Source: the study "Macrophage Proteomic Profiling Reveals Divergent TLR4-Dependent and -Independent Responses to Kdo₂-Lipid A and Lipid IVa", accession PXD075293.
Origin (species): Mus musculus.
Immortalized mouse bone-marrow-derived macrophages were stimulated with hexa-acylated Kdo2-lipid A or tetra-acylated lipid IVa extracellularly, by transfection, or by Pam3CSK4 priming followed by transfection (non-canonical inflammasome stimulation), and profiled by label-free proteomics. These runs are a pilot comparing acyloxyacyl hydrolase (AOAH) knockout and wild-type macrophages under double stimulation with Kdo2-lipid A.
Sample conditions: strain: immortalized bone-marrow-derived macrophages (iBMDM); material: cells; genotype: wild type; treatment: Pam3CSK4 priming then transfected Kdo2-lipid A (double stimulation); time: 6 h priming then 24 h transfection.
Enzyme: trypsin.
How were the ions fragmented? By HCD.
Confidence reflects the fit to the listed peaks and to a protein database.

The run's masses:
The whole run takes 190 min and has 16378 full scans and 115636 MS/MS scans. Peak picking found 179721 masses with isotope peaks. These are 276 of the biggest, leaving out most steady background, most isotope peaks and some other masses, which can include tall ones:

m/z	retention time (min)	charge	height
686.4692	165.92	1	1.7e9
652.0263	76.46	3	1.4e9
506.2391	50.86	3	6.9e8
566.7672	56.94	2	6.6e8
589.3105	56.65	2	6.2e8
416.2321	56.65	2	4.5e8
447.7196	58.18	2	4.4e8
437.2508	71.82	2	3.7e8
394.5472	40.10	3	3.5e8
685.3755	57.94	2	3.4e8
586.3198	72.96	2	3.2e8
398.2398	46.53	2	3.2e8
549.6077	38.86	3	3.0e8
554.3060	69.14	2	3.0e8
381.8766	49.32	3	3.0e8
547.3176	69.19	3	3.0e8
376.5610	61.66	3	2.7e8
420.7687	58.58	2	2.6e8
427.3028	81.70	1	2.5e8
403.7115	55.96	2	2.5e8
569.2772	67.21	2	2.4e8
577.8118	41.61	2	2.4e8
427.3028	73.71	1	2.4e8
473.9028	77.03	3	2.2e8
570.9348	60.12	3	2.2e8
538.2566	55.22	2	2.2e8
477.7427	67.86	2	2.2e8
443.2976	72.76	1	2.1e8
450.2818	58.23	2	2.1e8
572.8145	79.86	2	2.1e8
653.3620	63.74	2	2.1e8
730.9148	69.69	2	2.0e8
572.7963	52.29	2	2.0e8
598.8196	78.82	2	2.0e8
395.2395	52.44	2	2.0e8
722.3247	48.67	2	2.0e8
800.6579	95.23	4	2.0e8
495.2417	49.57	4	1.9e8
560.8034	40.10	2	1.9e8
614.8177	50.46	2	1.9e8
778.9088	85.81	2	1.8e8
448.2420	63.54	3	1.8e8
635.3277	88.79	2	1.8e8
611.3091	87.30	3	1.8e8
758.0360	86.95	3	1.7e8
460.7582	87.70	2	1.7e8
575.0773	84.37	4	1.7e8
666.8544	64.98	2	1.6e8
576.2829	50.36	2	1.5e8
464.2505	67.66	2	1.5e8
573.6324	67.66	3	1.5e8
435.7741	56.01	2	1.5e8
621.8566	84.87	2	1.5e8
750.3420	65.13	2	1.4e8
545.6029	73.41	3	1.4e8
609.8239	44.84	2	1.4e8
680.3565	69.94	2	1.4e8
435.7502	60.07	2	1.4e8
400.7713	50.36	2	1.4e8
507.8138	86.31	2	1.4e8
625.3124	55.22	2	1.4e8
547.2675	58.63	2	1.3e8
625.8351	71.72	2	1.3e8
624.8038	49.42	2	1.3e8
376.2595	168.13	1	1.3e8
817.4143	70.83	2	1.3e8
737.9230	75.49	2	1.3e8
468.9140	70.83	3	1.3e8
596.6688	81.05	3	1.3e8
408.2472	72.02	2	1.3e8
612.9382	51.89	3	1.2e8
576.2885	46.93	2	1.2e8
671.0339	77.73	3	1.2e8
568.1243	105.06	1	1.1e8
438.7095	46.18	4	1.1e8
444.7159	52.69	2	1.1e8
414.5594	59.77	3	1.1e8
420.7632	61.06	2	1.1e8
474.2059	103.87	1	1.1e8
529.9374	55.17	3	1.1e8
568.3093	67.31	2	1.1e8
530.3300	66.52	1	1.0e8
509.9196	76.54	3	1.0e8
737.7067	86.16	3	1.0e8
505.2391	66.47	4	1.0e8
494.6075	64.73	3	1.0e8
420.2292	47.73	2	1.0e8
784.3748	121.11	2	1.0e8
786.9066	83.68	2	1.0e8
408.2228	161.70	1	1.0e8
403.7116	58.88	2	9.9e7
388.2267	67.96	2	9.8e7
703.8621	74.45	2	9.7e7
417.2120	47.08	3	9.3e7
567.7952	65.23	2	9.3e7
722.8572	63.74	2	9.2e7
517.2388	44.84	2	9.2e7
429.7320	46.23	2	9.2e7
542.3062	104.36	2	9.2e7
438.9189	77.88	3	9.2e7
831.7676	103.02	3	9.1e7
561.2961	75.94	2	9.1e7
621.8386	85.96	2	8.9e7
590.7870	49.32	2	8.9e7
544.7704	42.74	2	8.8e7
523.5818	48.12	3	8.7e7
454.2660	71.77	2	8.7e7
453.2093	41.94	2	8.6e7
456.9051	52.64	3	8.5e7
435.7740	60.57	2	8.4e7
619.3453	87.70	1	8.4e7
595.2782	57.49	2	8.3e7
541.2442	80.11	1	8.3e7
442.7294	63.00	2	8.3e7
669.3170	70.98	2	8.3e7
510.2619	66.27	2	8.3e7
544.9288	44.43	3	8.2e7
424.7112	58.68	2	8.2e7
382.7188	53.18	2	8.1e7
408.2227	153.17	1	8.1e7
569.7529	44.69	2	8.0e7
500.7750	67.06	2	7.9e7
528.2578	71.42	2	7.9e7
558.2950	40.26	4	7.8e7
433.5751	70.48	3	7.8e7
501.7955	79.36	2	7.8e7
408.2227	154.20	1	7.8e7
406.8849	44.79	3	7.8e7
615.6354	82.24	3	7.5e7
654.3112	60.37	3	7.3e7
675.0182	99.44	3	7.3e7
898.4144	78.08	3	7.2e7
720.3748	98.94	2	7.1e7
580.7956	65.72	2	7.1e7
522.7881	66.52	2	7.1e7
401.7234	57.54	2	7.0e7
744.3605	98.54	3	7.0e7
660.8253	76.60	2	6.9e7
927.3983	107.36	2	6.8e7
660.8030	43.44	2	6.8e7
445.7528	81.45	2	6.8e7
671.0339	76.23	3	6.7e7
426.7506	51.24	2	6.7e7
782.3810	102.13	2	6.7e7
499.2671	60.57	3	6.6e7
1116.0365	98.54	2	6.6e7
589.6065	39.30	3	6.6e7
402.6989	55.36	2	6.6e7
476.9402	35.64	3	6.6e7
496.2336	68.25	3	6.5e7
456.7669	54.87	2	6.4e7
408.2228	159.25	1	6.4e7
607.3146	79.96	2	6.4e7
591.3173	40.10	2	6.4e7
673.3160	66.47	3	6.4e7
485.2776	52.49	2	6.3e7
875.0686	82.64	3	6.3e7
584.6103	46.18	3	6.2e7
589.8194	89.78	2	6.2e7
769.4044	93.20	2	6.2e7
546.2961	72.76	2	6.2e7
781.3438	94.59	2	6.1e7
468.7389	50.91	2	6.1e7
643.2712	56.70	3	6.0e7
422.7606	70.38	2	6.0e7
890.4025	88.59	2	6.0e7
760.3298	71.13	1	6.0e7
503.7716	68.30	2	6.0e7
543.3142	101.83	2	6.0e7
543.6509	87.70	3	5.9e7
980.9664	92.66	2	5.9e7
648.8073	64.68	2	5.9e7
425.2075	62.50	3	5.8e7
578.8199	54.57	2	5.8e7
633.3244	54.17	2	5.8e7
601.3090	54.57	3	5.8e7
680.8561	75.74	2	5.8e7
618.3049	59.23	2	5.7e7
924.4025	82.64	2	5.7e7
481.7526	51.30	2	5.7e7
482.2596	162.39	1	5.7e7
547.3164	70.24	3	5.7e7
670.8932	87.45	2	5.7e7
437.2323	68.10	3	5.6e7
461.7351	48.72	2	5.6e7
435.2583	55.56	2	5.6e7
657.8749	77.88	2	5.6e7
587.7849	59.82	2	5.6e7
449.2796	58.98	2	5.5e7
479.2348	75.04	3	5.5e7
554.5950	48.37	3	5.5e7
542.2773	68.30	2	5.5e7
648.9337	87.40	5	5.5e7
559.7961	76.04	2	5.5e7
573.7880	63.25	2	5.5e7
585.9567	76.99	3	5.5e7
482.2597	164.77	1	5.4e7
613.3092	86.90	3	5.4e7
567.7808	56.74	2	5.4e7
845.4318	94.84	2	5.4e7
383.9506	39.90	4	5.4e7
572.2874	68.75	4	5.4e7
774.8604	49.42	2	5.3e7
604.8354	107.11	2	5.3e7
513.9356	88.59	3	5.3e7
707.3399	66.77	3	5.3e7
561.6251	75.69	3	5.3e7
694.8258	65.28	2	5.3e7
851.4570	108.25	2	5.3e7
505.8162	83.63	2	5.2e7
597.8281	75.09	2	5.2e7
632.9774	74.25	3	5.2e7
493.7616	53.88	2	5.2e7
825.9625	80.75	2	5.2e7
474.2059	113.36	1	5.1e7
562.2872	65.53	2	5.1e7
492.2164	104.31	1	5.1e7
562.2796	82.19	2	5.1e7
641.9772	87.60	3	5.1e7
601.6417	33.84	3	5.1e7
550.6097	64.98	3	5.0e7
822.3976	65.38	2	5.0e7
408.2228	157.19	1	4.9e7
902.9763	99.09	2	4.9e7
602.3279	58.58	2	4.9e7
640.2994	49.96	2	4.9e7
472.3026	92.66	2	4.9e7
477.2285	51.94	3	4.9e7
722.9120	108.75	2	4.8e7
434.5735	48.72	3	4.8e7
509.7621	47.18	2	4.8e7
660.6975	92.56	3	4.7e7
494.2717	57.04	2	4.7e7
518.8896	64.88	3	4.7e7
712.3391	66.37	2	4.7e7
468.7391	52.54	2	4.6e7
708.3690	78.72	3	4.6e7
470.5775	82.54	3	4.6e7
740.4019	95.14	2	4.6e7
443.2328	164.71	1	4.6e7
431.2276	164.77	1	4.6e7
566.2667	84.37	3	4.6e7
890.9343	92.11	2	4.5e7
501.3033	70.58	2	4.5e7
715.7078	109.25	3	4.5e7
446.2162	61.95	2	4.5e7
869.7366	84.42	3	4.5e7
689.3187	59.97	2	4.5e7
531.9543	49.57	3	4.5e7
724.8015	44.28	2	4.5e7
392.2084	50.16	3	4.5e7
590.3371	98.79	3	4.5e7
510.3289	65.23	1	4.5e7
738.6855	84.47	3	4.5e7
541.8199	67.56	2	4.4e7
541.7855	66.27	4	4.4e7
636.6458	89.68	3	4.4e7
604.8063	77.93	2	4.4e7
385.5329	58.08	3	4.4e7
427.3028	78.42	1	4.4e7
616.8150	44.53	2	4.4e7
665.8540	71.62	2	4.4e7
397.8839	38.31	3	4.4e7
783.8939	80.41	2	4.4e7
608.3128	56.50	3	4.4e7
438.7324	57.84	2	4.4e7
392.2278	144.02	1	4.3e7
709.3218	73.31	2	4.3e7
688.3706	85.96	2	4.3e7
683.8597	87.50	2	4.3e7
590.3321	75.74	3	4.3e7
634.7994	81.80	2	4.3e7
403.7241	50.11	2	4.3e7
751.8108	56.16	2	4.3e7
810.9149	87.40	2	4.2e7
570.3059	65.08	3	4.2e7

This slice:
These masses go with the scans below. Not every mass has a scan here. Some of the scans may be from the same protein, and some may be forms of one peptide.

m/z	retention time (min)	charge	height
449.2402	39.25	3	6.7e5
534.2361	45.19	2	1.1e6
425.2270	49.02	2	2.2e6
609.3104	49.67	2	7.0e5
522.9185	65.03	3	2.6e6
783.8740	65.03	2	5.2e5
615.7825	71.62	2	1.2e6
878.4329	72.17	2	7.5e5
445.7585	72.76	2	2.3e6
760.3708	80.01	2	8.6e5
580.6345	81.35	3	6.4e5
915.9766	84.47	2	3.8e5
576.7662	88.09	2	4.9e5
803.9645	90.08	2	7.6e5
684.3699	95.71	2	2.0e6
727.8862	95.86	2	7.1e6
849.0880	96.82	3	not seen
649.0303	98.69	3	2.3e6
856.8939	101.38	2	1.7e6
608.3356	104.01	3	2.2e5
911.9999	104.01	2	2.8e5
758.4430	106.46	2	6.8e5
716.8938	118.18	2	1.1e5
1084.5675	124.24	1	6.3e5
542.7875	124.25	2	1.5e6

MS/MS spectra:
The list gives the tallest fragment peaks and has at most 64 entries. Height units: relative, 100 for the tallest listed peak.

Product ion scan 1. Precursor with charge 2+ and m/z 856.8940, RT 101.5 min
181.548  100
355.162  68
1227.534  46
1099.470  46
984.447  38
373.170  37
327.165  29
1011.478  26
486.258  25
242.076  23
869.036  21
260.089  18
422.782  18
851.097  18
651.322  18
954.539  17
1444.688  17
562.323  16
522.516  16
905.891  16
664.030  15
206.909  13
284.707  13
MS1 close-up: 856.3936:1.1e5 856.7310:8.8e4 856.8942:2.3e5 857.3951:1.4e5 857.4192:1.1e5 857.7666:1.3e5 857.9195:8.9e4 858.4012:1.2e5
Assignments: y(5) at 651.322, y(8) at 984.447, y(9) at 1099.470, y(10) at 1227.534, b(2) at 260.089, b(3) at 373.170, b(4) at 486.258, b(2)-H2O at 242.076, b(3)-H2O at 355.162
Leading candidate: (cam)-DSLLQDGEFTM(ox)DLR (confidence 35%)

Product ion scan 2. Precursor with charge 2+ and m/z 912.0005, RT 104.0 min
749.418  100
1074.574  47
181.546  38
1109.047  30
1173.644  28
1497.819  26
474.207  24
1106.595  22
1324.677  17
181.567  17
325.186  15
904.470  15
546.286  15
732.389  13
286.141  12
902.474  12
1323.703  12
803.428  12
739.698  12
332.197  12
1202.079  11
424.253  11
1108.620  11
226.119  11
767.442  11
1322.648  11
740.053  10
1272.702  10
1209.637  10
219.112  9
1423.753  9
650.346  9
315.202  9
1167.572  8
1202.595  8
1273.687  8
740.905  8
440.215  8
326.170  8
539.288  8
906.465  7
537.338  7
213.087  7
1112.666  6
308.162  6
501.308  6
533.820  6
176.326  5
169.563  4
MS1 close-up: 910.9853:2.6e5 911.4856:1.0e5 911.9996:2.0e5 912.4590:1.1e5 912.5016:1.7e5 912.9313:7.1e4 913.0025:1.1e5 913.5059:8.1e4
Assignments: y(6) at 546.286, y(8) at 732.389, y(9) at 803.428, y(10) at 904.470, y(12) at 1074.574, y(13) at 1173.644, y(14) at 1272.702, y(16) at 1497.819, b(2) at 213.087, b(3) at 326.170, b(6) at 650.346, b(7) at 749.418, y(16)-NH3^2+ at 740.905, b(3)-H2O at 308.162, int(PQ) at 226.119, int(PQV) at 325.186, int(PQVV) at 424.253
Leading candidate: DPLPQVVGLTASVGVGDAK (confidence 99%)

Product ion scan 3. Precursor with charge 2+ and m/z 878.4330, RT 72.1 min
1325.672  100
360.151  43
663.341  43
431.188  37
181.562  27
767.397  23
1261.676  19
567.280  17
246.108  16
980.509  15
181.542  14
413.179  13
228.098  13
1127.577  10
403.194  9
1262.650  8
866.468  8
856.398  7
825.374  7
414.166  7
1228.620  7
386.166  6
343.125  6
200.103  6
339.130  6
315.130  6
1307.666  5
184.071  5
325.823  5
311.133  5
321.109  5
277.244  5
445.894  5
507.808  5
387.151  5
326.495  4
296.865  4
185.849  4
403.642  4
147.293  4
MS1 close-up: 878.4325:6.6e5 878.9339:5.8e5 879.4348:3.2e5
Assignments: y(5) at 567.280, y(7) at 767.397, y(8) at 866.468, y(9) at 980.509, y(10) at 1127.577, y(11) at 1228.620, y(12) at 1325.672, y(12)^2+ at 663.341, b(2) at 246.108, b(4) at 360.151, b(5) at 431.188, y(12)-CH4SO at 1261.676, y(12)-H2O at 1307.666, b(2)-H2O at 228.098, b(5)-H2O at 413.179, a(5) at 403.194
Leading candidate: (cam)-STGGAPTFNVTVTM(ox)TAK (confidence 65%)

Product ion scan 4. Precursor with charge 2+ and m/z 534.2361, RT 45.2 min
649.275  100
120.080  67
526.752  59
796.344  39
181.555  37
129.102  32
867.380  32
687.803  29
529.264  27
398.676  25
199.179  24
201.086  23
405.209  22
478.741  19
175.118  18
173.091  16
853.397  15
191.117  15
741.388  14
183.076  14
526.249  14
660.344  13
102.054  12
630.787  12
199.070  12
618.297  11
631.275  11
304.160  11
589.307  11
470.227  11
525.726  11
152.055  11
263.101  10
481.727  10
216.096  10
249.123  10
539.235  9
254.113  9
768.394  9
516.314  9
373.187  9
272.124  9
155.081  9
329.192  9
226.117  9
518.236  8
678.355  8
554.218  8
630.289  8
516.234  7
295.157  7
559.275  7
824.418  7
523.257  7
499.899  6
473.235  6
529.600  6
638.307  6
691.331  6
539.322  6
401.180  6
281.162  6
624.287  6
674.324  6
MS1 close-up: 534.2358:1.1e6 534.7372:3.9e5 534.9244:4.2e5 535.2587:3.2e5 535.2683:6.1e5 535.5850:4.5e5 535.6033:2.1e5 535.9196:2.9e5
Assignments: y(1) at 175.118, y(2) at 304.160, y(3) at 405.209, y(5) at 649.275, y(6) at 796.344, y(6)^2+ at 398.676, y(7) at 867.380, b(2) at 201.086, b(3) at 272.124, y(4)-H2O at 516.234, b(2)-H2O at 183.076, b(3)-H2O at 254.113, b(4)-H2O at 401.180, a(1) at 102.054, a(2) at 173.091, precursor-NH3^2+ at 525.726, int(FD) at 263.101, imm F at 120.080
Leading candidate: EAAFDETER (confidence 99%)

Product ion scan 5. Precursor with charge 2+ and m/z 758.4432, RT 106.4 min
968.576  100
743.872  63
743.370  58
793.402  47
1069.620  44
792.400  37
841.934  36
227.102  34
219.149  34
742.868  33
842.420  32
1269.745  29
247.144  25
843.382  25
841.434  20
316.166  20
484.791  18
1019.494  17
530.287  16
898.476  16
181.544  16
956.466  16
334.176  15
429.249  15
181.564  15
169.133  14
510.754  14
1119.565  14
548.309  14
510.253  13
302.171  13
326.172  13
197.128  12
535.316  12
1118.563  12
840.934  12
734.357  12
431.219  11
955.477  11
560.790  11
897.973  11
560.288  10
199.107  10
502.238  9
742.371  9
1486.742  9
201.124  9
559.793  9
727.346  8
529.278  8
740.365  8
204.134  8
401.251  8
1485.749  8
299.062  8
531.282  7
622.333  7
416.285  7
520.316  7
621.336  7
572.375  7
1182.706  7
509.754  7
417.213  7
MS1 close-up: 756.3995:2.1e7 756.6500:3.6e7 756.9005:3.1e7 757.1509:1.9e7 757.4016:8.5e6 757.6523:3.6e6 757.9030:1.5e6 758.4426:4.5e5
Assignments: y(2) at 204.134, y(4) at 416.285, y(6) at 572.375, y(10) at 968.576, y(10)^2+ at 484.791, y(11) at 1069.620, y(11)^2+ at 535.316, y(12) at 1182.706, y(13) at 1269.745, b(2) at 247.144, b(3) at 334.176, b(5) at 548.309, b(3)-H2O at 316.166, b(4)-H2O at 429.249, a(2) at 219.149, a(5) at 520.316, int(SIT) at 302.171
Leading candidate: FVSITPAEVGVLVGK (confidence 99%)

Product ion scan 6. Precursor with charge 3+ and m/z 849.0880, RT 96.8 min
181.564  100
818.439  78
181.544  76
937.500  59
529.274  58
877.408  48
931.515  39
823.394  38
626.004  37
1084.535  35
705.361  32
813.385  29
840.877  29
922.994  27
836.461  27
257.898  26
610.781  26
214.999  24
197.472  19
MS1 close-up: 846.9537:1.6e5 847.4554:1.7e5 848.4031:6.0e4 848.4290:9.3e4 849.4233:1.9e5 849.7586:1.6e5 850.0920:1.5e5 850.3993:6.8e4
Assignments: y(7) at 836.461, y(8) at 937.500, y(9) at 1084.535, b(6) at 705.361, b(7) at 818.439, b(8) at 931.515
Leading candidate: KYNDALIISEDAQM(ox)TDALNYLK (confidence 90%)

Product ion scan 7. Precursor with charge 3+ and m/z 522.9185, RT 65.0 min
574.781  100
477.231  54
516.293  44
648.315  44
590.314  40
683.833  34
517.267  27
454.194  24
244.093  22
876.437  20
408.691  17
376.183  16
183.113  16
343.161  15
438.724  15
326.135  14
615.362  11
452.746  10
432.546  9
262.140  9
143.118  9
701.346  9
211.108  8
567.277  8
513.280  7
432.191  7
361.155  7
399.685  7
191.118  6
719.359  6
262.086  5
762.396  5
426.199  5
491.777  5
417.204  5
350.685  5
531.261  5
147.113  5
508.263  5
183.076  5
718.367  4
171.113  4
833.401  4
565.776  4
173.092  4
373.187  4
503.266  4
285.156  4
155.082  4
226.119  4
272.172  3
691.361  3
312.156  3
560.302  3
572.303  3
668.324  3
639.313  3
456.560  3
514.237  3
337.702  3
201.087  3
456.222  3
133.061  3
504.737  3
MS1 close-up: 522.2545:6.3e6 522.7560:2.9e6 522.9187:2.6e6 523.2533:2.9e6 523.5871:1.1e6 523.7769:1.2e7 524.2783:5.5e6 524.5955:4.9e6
Assignments: y(5)^2+ at 337.702, y(7)^2+ at 452.746, y(8)^2+ at 517.267, y(9)^2+ at 574.781, y(10)^2+ at 648.315, y(10)^3+ at 432.546, y(11)^2+ at 683.833, y(11)^3+ at 456.222, y(12)^2+ at 719.359, b(2) at 201.087, y(8)-H2O^2+ at 508.263, y(9)-H2O^2+ at 565.776, y(10)-H2O^2+ at 639.313, b(2)-H2O at 183.076, a(2) at 173.092, y(11)^3+ 13C at 456.560
Leading candidate: EAAFDETERELTR (confidence 99%)

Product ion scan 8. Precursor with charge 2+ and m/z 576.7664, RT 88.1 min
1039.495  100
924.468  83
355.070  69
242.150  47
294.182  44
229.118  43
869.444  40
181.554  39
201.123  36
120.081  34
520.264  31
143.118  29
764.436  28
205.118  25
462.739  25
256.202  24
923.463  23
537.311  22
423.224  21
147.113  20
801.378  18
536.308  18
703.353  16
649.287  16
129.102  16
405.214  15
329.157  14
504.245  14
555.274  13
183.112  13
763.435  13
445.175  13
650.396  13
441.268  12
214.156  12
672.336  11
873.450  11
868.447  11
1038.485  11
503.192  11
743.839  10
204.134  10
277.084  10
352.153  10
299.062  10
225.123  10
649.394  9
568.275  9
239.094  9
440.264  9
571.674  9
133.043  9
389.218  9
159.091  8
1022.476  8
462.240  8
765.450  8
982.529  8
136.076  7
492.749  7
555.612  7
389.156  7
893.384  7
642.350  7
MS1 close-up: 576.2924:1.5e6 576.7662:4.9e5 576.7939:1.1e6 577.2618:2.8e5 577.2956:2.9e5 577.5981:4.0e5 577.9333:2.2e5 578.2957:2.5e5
Assignments: y(2) at 205.118, y(3) at 352.153, y(6) at 649.287, b(2) at 242.150, b(3) at 389.218, b(4) at 504.245, b(6) at 672.336, b(7) at 801.378, b(2)-NH3 at 225.123, a(2) at 214.156, imm F at 120.081
Leading candidate: IQFDPAEM(ox)SV (confidence 99%)
Apparently also in the isolation window: IDC(cam)NLLEFK [z=2] - y(1) at 147.113, b(2) at 229.118, y(2) at 294.182, y(3) at 423.224, b(4) at 503.192, y(4) at 536.308, y(5) at 649.394, y(6) at 763.435, y(7) at 923.463

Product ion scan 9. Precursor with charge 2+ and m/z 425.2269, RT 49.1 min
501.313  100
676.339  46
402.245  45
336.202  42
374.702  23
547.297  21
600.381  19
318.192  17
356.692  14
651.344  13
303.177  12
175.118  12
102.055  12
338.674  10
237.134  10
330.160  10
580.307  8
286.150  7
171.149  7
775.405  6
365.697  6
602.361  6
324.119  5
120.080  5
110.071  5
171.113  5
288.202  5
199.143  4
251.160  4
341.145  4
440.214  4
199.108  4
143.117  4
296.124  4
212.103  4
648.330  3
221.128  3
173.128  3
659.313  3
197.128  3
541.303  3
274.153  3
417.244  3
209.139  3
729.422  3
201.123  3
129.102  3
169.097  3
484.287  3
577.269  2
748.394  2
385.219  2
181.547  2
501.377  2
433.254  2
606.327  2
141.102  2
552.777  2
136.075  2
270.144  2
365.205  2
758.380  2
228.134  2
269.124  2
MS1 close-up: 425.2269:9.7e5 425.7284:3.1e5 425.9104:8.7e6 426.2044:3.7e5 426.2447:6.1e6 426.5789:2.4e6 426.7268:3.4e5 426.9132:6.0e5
Assignments: y(1) at 175.118, y(2) at 288.202, y(3) at 417.244, y(4) at 580.307, y(5) at 651.344, y(6) at 748.394, y(6)^2+ at 374.702, b(2) at 199.108, b(3) at 270.144, y(6)-H2O^2+ at 365.697, a(2) at 171.113, imm E at 102.055, imm Y at 136.075
Leading candidate: TPAYEIR (confidence 90%)

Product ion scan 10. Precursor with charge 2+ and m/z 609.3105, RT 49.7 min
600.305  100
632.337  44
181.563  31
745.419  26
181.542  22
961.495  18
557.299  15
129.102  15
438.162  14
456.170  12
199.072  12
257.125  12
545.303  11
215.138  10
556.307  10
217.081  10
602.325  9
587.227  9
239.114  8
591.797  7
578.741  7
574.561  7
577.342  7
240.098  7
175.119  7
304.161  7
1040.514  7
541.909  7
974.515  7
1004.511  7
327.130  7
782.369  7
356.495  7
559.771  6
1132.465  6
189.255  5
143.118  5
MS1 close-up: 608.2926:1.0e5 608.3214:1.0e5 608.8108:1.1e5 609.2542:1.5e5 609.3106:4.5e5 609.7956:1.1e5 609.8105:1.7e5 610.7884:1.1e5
Assignments: y(1) at 175.119, y(2) at 304.161, y(5) at 545.303, y(6) at 632.337, y(7) at 745.419, y(9) at 961.495, b(2) at 257.125, b(2)-H2O at 239.114, b(2)-NH3 at 240.098, b(3)-NH3 at 327.130, b(4)-NH3 at 456.170, precursor-H2O^2+ at 600.305, int(SE-H2O) at 199.072, int(SE) at 217.081
Leading candidate: QQSEISAAVER (confidence 99%)

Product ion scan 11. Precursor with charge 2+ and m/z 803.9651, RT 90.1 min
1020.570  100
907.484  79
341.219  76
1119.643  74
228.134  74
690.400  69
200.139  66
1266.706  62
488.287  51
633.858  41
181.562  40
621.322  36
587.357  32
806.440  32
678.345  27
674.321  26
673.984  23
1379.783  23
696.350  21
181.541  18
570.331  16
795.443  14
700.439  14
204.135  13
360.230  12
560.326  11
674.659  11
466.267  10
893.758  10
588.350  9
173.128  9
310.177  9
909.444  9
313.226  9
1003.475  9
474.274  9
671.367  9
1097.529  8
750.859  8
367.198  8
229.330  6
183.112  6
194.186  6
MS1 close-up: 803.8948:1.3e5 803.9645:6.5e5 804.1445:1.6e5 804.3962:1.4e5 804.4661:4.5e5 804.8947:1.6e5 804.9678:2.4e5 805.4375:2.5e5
Assignments: nothing assigned
Leading candidate: no reliable match

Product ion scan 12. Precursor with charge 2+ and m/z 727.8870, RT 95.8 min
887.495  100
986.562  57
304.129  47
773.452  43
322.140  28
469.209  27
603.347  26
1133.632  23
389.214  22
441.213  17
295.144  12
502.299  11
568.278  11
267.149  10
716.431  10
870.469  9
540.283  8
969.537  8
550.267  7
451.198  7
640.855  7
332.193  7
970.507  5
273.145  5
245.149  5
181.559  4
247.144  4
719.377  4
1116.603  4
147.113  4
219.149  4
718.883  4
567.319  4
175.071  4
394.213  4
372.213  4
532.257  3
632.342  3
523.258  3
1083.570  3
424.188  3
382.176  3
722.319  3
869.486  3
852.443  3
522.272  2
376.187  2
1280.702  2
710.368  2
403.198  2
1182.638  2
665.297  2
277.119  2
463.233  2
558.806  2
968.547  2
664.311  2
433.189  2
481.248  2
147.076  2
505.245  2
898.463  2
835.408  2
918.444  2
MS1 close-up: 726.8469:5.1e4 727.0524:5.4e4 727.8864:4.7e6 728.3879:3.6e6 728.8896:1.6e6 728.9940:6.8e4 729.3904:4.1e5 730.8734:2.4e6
Assignments: y(1) at 147.113, y(3) at 332.193, y(4) at 389.214, y(5) at 502.299, y(6) at 603.347, y(7) at 716.431, y(8) at 773.452, y(9) at 887.495, y(10) at 986.562, y(11) at 1133.632, y(11)^2+ at 567.319, y(12) at 1280.702, y(12)^2+ at 640.855, b(2) at 175.071, b(3) at 322.140, b(4) at 469.209, b(5) at 568.278, y(9)-H2O at 869.486, y(9)-NH3 at 870.469, y(10)-H2O at 968.547, y(10)-NH3 at 969.537, y(11)-NH3 at 1116.603, y(11)-NH3^2+ at 558.806, y(12)-NH3^2+ at 632.342, b(3)-H2O at 304.129, b(4)-H2O at 451.198, b(5)-H2O at 550.267, b(6)-H2O at 664.311, b(6)-NH3 at 665.297, b(7)-NH3 at 722.319, a(2) at 147.076, a(4) at 441.213, a(5) at 540.283, precursor-H2O^2+ at 718.883, precursor-NH3^2+ at 719.377, int(FV-CO) at 219.149, int(FV) at 247.144, int(FF-CO) at 267.149, int(FF) at 295.144, int(SFF) at 382.176, int(FFV) at 394.213, int(SFFV) at 481.248
Leading candidate: SSFFVNGLTLGGQK (confidence 99%)

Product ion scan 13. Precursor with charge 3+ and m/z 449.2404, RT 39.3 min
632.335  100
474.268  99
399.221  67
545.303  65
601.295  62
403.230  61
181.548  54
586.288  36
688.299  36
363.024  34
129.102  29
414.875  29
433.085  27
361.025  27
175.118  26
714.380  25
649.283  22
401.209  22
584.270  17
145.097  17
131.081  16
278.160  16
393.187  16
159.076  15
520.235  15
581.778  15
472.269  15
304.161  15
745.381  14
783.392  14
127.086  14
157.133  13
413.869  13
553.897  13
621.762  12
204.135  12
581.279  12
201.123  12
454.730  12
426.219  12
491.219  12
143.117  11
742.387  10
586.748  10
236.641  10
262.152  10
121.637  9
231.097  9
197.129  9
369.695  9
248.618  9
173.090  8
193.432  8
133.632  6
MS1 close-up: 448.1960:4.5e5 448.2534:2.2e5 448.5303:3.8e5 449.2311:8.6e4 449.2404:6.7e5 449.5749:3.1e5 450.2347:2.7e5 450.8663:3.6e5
Compared with scan 10, this peptide measures about 128.09 Da heavier. Recurring here: that scan's y(1), y(2), y(5) and y(6).
Assignments: y(1) at 175.118, y(2) at 304.161, y(3) at 403.230, y(4) at 474.268, y(5) at 545.303, y(6) at 632.335, b(5) at 601.295, b(6) at 714.380, b(7)^2+ at 401.209, b(5)-NH3 at 584.270, int(SA-CO) at 131.081, int(SA) at 159.076, int(IS) at 201.123
Leading candidate: KQQSEISAAVER (confidence 99%)

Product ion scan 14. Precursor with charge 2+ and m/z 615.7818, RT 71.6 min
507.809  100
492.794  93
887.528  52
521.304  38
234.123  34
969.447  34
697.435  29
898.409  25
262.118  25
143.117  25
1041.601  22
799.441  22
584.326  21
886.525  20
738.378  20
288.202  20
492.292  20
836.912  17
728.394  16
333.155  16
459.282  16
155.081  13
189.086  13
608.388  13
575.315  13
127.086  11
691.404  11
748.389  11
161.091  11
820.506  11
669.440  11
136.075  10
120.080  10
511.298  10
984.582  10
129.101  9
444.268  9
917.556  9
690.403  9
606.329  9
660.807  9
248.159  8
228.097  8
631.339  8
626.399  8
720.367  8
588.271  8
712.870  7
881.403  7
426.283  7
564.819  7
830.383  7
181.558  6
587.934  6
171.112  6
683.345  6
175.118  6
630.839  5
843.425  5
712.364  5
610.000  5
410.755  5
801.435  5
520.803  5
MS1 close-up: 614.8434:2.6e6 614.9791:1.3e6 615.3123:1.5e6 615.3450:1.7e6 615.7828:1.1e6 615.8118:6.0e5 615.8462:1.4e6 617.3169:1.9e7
Assignments: y(1) at 175.118, y(2) at 288.202, y(5) at 575.315, y(6) at 738.378, y(7) at 898.409, y(8) at 969.447, b(2) at 262.118, b(3) at 333.155, y(6)-H2O at 720.367, a(2) at 234.123, imm F at 120.080, imm Y at 136.075
Leading candidate: NFAC(cam)YTADIR (confidence 99%)

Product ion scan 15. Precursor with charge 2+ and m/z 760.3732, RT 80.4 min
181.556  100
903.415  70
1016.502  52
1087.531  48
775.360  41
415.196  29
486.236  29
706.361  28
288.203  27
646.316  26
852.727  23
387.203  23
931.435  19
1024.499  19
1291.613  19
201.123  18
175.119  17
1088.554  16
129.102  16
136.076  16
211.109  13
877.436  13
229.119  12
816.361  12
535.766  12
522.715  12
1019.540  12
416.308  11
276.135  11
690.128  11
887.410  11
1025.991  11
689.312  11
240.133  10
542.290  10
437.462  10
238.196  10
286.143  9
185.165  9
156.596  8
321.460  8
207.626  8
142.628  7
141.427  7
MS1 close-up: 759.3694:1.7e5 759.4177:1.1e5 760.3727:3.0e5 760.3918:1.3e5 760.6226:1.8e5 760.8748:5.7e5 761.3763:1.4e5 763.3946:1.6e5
Assignments: y(1) at 175.119, y(2) at 288.203, y(5) at 646.316, y(6) at 775.360, y(7) at 903.415, y(8) at 1016.502, y(9) at 1087.531, b(2) at 229.119, b(3) at 286.143, y(9)-NH3^2+ at 535.766, b(2)-H2O at 211.109, b(4)-H2O at 415.196, b(5)-H2O at 486.236, a(2) at 201.123, int(GFA) at 276.135
Leading candidate: EVGFALQEDQDIR (confidence 99%)

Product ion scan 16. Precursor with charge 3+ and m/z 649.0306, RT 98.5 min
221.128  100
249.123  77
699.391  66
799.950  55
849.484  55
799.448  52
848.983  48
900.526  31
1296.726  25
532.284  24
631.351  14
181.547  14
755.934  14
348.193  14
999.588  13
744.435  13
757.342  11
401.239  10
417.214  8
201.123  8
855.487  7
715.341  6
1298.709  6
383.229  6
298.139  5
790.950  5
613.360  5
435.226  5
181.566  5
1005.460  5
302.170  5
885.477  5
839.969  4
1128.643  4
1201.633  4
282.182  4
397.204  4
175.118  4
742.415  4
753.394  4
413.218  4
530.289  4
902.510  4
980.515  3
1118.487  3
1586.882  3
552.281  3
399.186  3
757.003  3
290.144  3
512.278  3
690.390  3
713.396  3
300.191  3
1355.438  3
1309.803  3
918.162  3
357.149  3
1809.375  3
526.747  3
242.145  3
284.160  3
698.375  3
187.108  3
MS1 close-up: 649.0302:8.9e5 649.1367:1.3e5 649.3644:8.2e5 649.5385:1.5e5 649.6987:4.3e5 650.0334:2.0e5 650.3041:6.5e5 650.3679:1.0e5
Assignments: y(1) at 175.118, y(2) at 290.144, y(4) at 532.284, y(5) at 631.351, y(6) at 744.435, y(8) at 900.526, y(9) at 999.588, y(10) at 1128.643, y(12) at 1296.726, y(13)^2+ at 699.391, y(14)^2+ at 755.934, y(15)^2+ at 799.448, y(16)^2+ at 848.983, b(2) at 249.123, b(3) at 348.193, b(4) at 435.226, y(13)-H2O^2+ at 690.390, y(16)-H2O^2+ at 839.969, b(4)-H2O at 417.214, a(2) at 221.128, int(VS) at 187.108, int(SI) at 201.123, int(VSI-H2O) at 282.182, int(SIT-H2O) at 284.160, int(PAE) at 298.139, int(VSI) at 300.191, int(SIT) at 302.170, int(ITPA) at 383.229, int(TPAE) at 399.186, int(VSIT) at 401.239, y(15)^2+ 13C at 799.950, y(16)^2+ 13C at 849.484
Leading candidate: TFVSITPAEVGVLVGK(cam)DR (confidence 70%)

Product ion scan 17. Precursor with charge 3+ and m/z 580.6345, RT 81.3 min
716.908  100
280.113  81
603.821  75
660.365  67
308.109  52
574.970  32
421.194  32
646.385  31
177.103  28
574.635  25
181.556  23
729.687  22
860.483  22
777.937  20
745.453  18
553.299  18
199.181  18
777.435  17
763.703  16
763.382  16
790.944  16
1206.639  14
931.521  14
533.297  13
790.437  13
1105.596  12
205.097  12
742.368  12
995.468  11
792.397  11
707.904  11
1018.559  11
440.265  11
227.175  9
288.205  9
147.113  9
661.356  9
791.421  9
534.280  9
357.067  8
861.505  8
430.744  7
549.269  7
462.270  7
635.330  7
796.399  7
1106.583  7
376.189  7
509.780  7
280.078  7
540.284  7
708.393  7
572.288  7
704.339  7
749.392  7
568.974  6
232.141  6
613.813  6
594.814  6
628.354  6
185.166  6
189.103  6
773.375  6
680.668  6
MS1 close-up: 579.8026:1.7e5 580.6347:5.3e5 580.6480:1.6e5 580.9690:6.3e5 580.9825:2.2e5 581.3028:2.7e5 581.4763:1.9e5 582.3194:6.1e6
Assignments: y(1) at 147.113, y(4) at 533.297, y(5) at 646.385, y(6) at 745.453, y(7) at 860.483, y(7)^2+ at 430.744, y(8) at 931.521, y(9) at 1018.559, y(9)^2+ at 509.780, y(10) at 1105.596, y(10)^2+ at 553.299, y(11) at 1206.639, y(11)^2+ at 603.821, y(12)^2+ at 660.365, y(13)^2+ at 716.908, y(14)^2+ at 790.437, b(2) at 308.109, b(3) at 421.194, b(4) at 534.280, b(5) at 635.330, b(9) at 995.468, y(11)-H2O^2+ at 594.814, y(13)-H2O^2+ at 707.904, y(13)-NH3^2+ at 708.393, a(2) at 280.113, precursor-H2O^3+ at 574.635, precursor-NH3^3+ at 574.970, y(14)^2+ 13C at 790.944
Leading candidate: C(cam)FLLTSSADVIEKEK (confidence 99%)

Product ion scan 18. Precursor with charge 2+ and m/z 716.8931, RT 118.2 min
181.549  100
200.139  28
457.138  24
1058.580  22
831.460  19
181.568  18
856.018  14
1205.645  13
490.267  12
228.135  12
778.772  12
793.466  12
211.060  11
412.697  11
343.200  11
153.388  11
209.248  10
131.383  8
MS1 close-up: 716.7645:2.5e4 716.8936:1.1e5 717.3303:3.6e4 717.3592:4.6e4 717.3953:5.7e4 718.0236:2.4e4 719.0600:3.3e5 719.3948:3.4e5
Assignments: y(4) at 490.267, y(7) at 831.460, y(9) at 1058.580, y(10) at 1205.645, b(2) at 228.135, y(6)-NH3^2+ at 343.200, a(2) at 200.139
Leading candidate: NLFNLEVLDISR (confidence 90%)

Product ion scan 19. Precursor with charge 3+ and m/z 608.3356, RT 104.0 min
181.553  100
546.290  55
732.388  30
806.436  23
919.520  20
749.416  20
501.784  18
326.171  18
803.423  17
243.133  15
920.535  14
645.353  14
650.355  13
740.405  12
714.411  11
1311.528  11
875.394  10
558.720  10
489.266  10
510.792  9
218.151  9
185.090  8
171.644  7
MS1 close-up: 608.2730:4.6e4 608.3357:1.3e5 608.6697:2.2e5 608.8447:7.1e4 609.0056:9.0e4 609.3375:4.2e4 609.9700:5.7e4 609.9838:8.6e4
Same neutral mass as scan 2, at another charge and at about the same time. The peaks in common include scan 2's b(3), b(6), b(7), y(6), y(8) and y(9).
Assignments: y(2) at 218.151, y(5) at 489.266, y(6) at 546.290, y(7) at 645.353, y(8) at 732.388, y(9) at 803.423, b(3) at 326.171, b(6) at 650.355, b(7) at 749.416, b(8) at 806.436, b(9) at 919.520, y(16)-H2O^2+ at 740.405, a(2) at 185.090
Leading candidate: DPLPQVVGLTASVGVGDAK (confidence 99%)

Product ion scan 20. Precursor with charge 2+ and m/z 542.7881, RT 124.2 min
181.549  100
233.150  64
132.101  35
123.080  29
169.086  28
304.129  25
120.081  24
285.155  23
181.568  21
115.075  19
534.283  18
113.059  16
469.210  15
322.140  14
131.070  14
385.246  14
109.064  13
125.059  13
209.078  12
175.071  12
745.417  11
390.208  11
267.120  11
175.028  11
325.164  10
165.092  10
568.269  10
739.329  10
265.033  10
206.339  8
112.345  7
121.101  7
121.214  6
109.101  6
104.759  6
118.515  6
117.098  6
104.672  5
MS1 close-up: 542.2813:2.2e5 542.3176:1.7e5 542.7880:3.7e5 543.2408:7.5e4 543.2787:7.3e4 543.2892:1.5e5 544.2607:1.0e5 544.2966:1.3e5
Relative to scan 12, the neutral mass is about 370.20 Da lighter. Recurring here: that scan's b(2), b(3), b(4) and b(5). Shifted by that mass: scan 12's y(5) to 132.101 (y(1) here), y(6) to 233.150 (y(2) here).
Assignments: y(1) at 132.101, y(2) at 233.150, b(2) at 175.071, b(3) at 322.140, b(4) at 469.210, b(5) at 568.269, b(7) at 739.329, y(4)-H2O at 385.246, y(7)-H2O at 745.417, b(3)-H2O at 304.129, precursor-NH3^2+ at 534.283, int(NGL) at 285.155, imm F at 120.081
Leading candidate: SSFFVNGLTL (confidence 99%)

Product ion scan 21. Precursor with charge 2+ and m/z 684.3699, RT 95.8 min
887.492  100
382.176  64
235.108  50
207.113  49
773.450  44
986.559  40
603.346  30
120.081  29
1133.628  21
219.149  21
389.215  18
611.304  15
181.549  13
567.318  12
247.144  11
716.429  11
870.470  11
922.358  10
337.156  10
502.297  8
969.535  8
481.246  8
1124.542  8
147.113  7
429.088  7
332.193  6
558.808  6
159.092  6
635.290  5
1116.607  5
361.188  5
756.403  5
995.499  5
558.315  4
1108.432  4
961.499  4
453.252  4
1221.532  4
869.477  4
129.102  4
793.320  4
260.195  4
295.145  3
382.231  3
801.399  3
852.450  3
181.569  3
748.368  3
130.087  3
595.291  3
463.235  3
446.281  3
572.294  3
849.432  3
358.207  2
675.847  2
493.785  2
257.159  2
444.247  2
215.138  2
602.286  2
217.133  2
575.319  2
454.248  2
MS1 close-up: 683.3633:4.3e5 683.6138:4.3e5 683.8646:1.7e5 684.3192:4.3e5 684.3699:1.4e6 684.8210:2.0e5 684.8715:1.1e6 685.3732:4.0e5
Against scan 12, the neutral mass is about 87.03 Da lighter. Shared peaks include that scan's y(5), y(6), y(7), y(8), y(9), y(10), y(11) and y(11)^2+. Moved by the same mass: that scan's b(3) to 235.108 (b(2) here), b(4) to 382.176 (b(3) here), b(5) to 481.246 (b(4) here).
Assignments: y(1) at 147.113, y(3) at 332.193, y(4) at 389.215, y(5) at 502.297, y(6) at 603.346, y(7) at 716.429, y(8) at 773.450, y(9) at 887.492, y(9)^2+ at 444.247, y(10) at 986.559, y(10)^2+ at 493.785, y(11) at 1133.628, y(11)^2+ at 567.318, b(2) at 235.108, b(3) at 382.176, b(4) at 481.246, b(5) at 595.291, y(1)-H2O at 129.102, y(1)-NH3 at 130.087, y(2)-H2O at 257.159, y(9)-H2O at 869.477, y(9)-NH3 at 870.470, y(10)-NH3 at 969.535, y(11)-NH3 at 1116.607, y(11)-H2O^2+ at 558.315, y(11)-NH3^2+ at 558.808, b(4)-H2O at 463.235, b(7)-NH3 at 748.368, a(2) at 207.113, a(4) at 453.252, int(LT) at 215.138, int(FV-CO) at 219.149, int(FV) at 247.144, int(FF) at 295.145, int(FVN) at 361.188, imm F at 120.081
Leading candidate: SFFVNGLTLGGQK (confidence 99%)

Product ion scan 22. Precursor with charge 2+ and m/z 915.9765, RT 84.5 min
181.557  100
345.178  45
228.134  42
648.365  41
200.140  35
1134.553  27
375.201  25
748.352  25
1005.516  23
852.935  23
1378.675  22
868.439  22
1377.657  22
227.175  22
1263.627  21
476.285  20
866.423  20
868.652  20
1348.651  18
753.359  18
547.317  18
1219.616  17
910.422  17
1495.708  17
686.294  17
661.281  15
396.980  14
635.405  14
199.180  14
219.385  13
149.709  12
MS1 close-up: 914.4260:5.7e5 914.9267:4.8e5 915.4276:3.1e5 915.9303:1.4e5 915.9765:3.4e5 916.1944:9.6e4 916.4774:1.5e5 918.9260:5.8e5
Assignments: y(4) at 476.285, y(5) at 547.317, y(6) at 648.365, y(9) at 1005.516, y(10) at 1134.553, y(11) at 1263.627, y(12) at 1377.657, y(13)^2+ at 753.359, b(2) at 227.175, a(2) at 199.180
Leading candidate: ILVQNEEDEITATVTR (confidence 99%)

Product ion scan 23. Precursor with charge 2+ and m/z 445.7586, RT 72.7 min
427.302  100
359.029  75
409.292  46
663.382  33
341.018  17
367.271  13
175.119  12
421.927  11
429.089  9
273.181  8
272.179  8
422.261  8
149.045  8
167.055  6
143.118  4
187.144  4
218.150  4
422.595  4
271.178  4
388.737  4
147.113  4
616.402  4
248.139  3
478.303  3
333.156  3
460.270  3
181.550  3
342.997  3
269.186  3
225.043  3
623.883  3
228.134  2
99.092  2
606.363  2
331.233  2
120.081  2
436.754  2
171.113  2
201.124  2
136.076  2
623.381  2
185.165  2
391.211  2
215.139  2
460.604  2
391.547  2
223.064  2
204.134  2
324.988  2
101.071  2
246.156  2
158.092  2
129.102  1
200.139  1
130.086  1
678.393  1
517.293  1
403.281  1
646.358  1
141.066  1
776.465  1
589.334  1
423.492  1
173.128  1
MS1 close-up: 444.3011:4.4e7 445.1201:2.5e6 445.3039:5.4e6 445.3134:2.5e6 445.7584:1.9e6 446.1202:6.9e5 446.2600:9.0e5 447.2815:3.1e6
Assignments: y(1) at 147.113, y(2) at 218.150, y(3) at 331.233, y(4) at 478.303, y(5) at 606.363, y(6) at 663.382, y(7) at 776.465, y(7)^2+ at 388.737, b(3) at 228.134, y(1)-H2O at 129.102, y(1)-NH3 at 130.086, y(2)-NH3 at 201.124, y(5)-NH3 at 589.334, y(6)-NH3 at 646.358, a(3) at 200.139, precursor-H2O^2+ at 436.754, imm Q at 101.071, imm F at 120.081
Leading candidate: GGIGQFLAK (confidence 90%)

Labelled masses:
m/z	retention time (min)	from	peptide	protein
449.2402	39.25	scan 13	KQQSEISAAVER	Prrc2c
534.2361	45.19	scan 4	EAAFDETER	Rigi
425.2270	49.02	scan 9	TPAYEIR	Dhx9 (or a close relative)
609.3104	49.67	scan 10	QQSEISAAVER	Prrc2c
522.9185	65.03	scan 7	EAAFDETERELTR	Rigi
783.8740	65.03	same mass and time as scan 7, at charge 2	EAAFDETERELTR	Rigi
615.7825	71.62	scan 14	NFAC(cam)YTADIR	Rigi
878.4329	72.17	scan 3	(cam)-STGGAPTFNVTVTM(ox)TAK (uncertain)	Pfn1, if the peptide is right
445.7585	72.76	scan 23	GGIGQFLAK	Dhx9
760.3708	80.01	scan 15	EVGFALQEDQDIR	Dock10
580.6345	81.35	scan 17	C(cam)FLLTSSADVIEKEK	Rigi
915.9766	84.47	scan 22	ILVQNEEDEITATVTR	Dock10
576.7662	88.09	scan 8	IQFDPAEM(ox)SV	Rigi
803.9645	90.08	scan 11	not assigned	-
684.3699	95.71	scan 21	SFFVNGLTLGGQK	Pfn1
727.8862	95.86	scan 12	SSFFVNGLTLGGQK	Pfn1
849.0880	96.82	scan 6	KYNDALIISEDAQM(ox)TDALNYLK	Rigi
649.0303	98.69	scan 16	TFVSITPAEVGVLVGK(cam)DR (uncertain)	Pfn1, if the peptide is right
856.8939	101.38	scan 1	(cam)-DSLLQDGEFTM(ox)DLR (only a guess)	Pfn1, if the peptide is right
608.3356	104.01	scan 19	DPLPQVVGLTASVGVGDAK	Rigi
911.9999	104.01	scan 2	DPLPQVVGLTASVGVGDAK	Rigi
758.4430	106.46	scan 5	FVSITPAEVGVLVGK	Pfn1
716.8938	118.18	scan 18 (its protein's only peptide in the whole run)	NLFNLEVLDISR	Tlr7 (rests on one peptide)
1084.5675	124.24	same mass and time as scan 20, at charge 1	SSFFVNGLTL	Pfn1
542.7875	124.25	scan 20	SSFFVNGLTL	Pfn1

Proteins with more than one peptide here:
- Scans 2, 4, 6, 7, 8, 14, 17 and 19: 7 peptides of Antiviral innate immune response receptor RIG-I (Rigi, Q6Q899). These scans cover residues 401-419, 548-569, 577-589, 739-753, 816-825 and 917-926 of its 926 residues.
- Scans 5, 12, 20 and 21: 4 peptides of Profilin-1 (Pfn1, P62962). These scans cover residues 40-54 and 57-70 of its 140 residues. Scans 1, 3 and 16 may belong here too.
- Scans 9 and 23: 2 peptides of ATP-dependent RNA helicase A (Dhx9, O70133). These scans cover residues 18-24 and 813-821 of its 1380 residues. 1 of the peptides could also come from a close relative.
- Scans 10 and 13: 2 peptides of Protein PRRC2C (Prrc2c, Q3TLH4). These scans cover residues 451-462 of its 2846 residues.
- Scans 15 and 22: 2 peptides of Dedicator of cytokinesis protein 10 (Dock10, Q8BZN6). These scans cover residues 912-927 and 1160-1172 of its 2187 residues.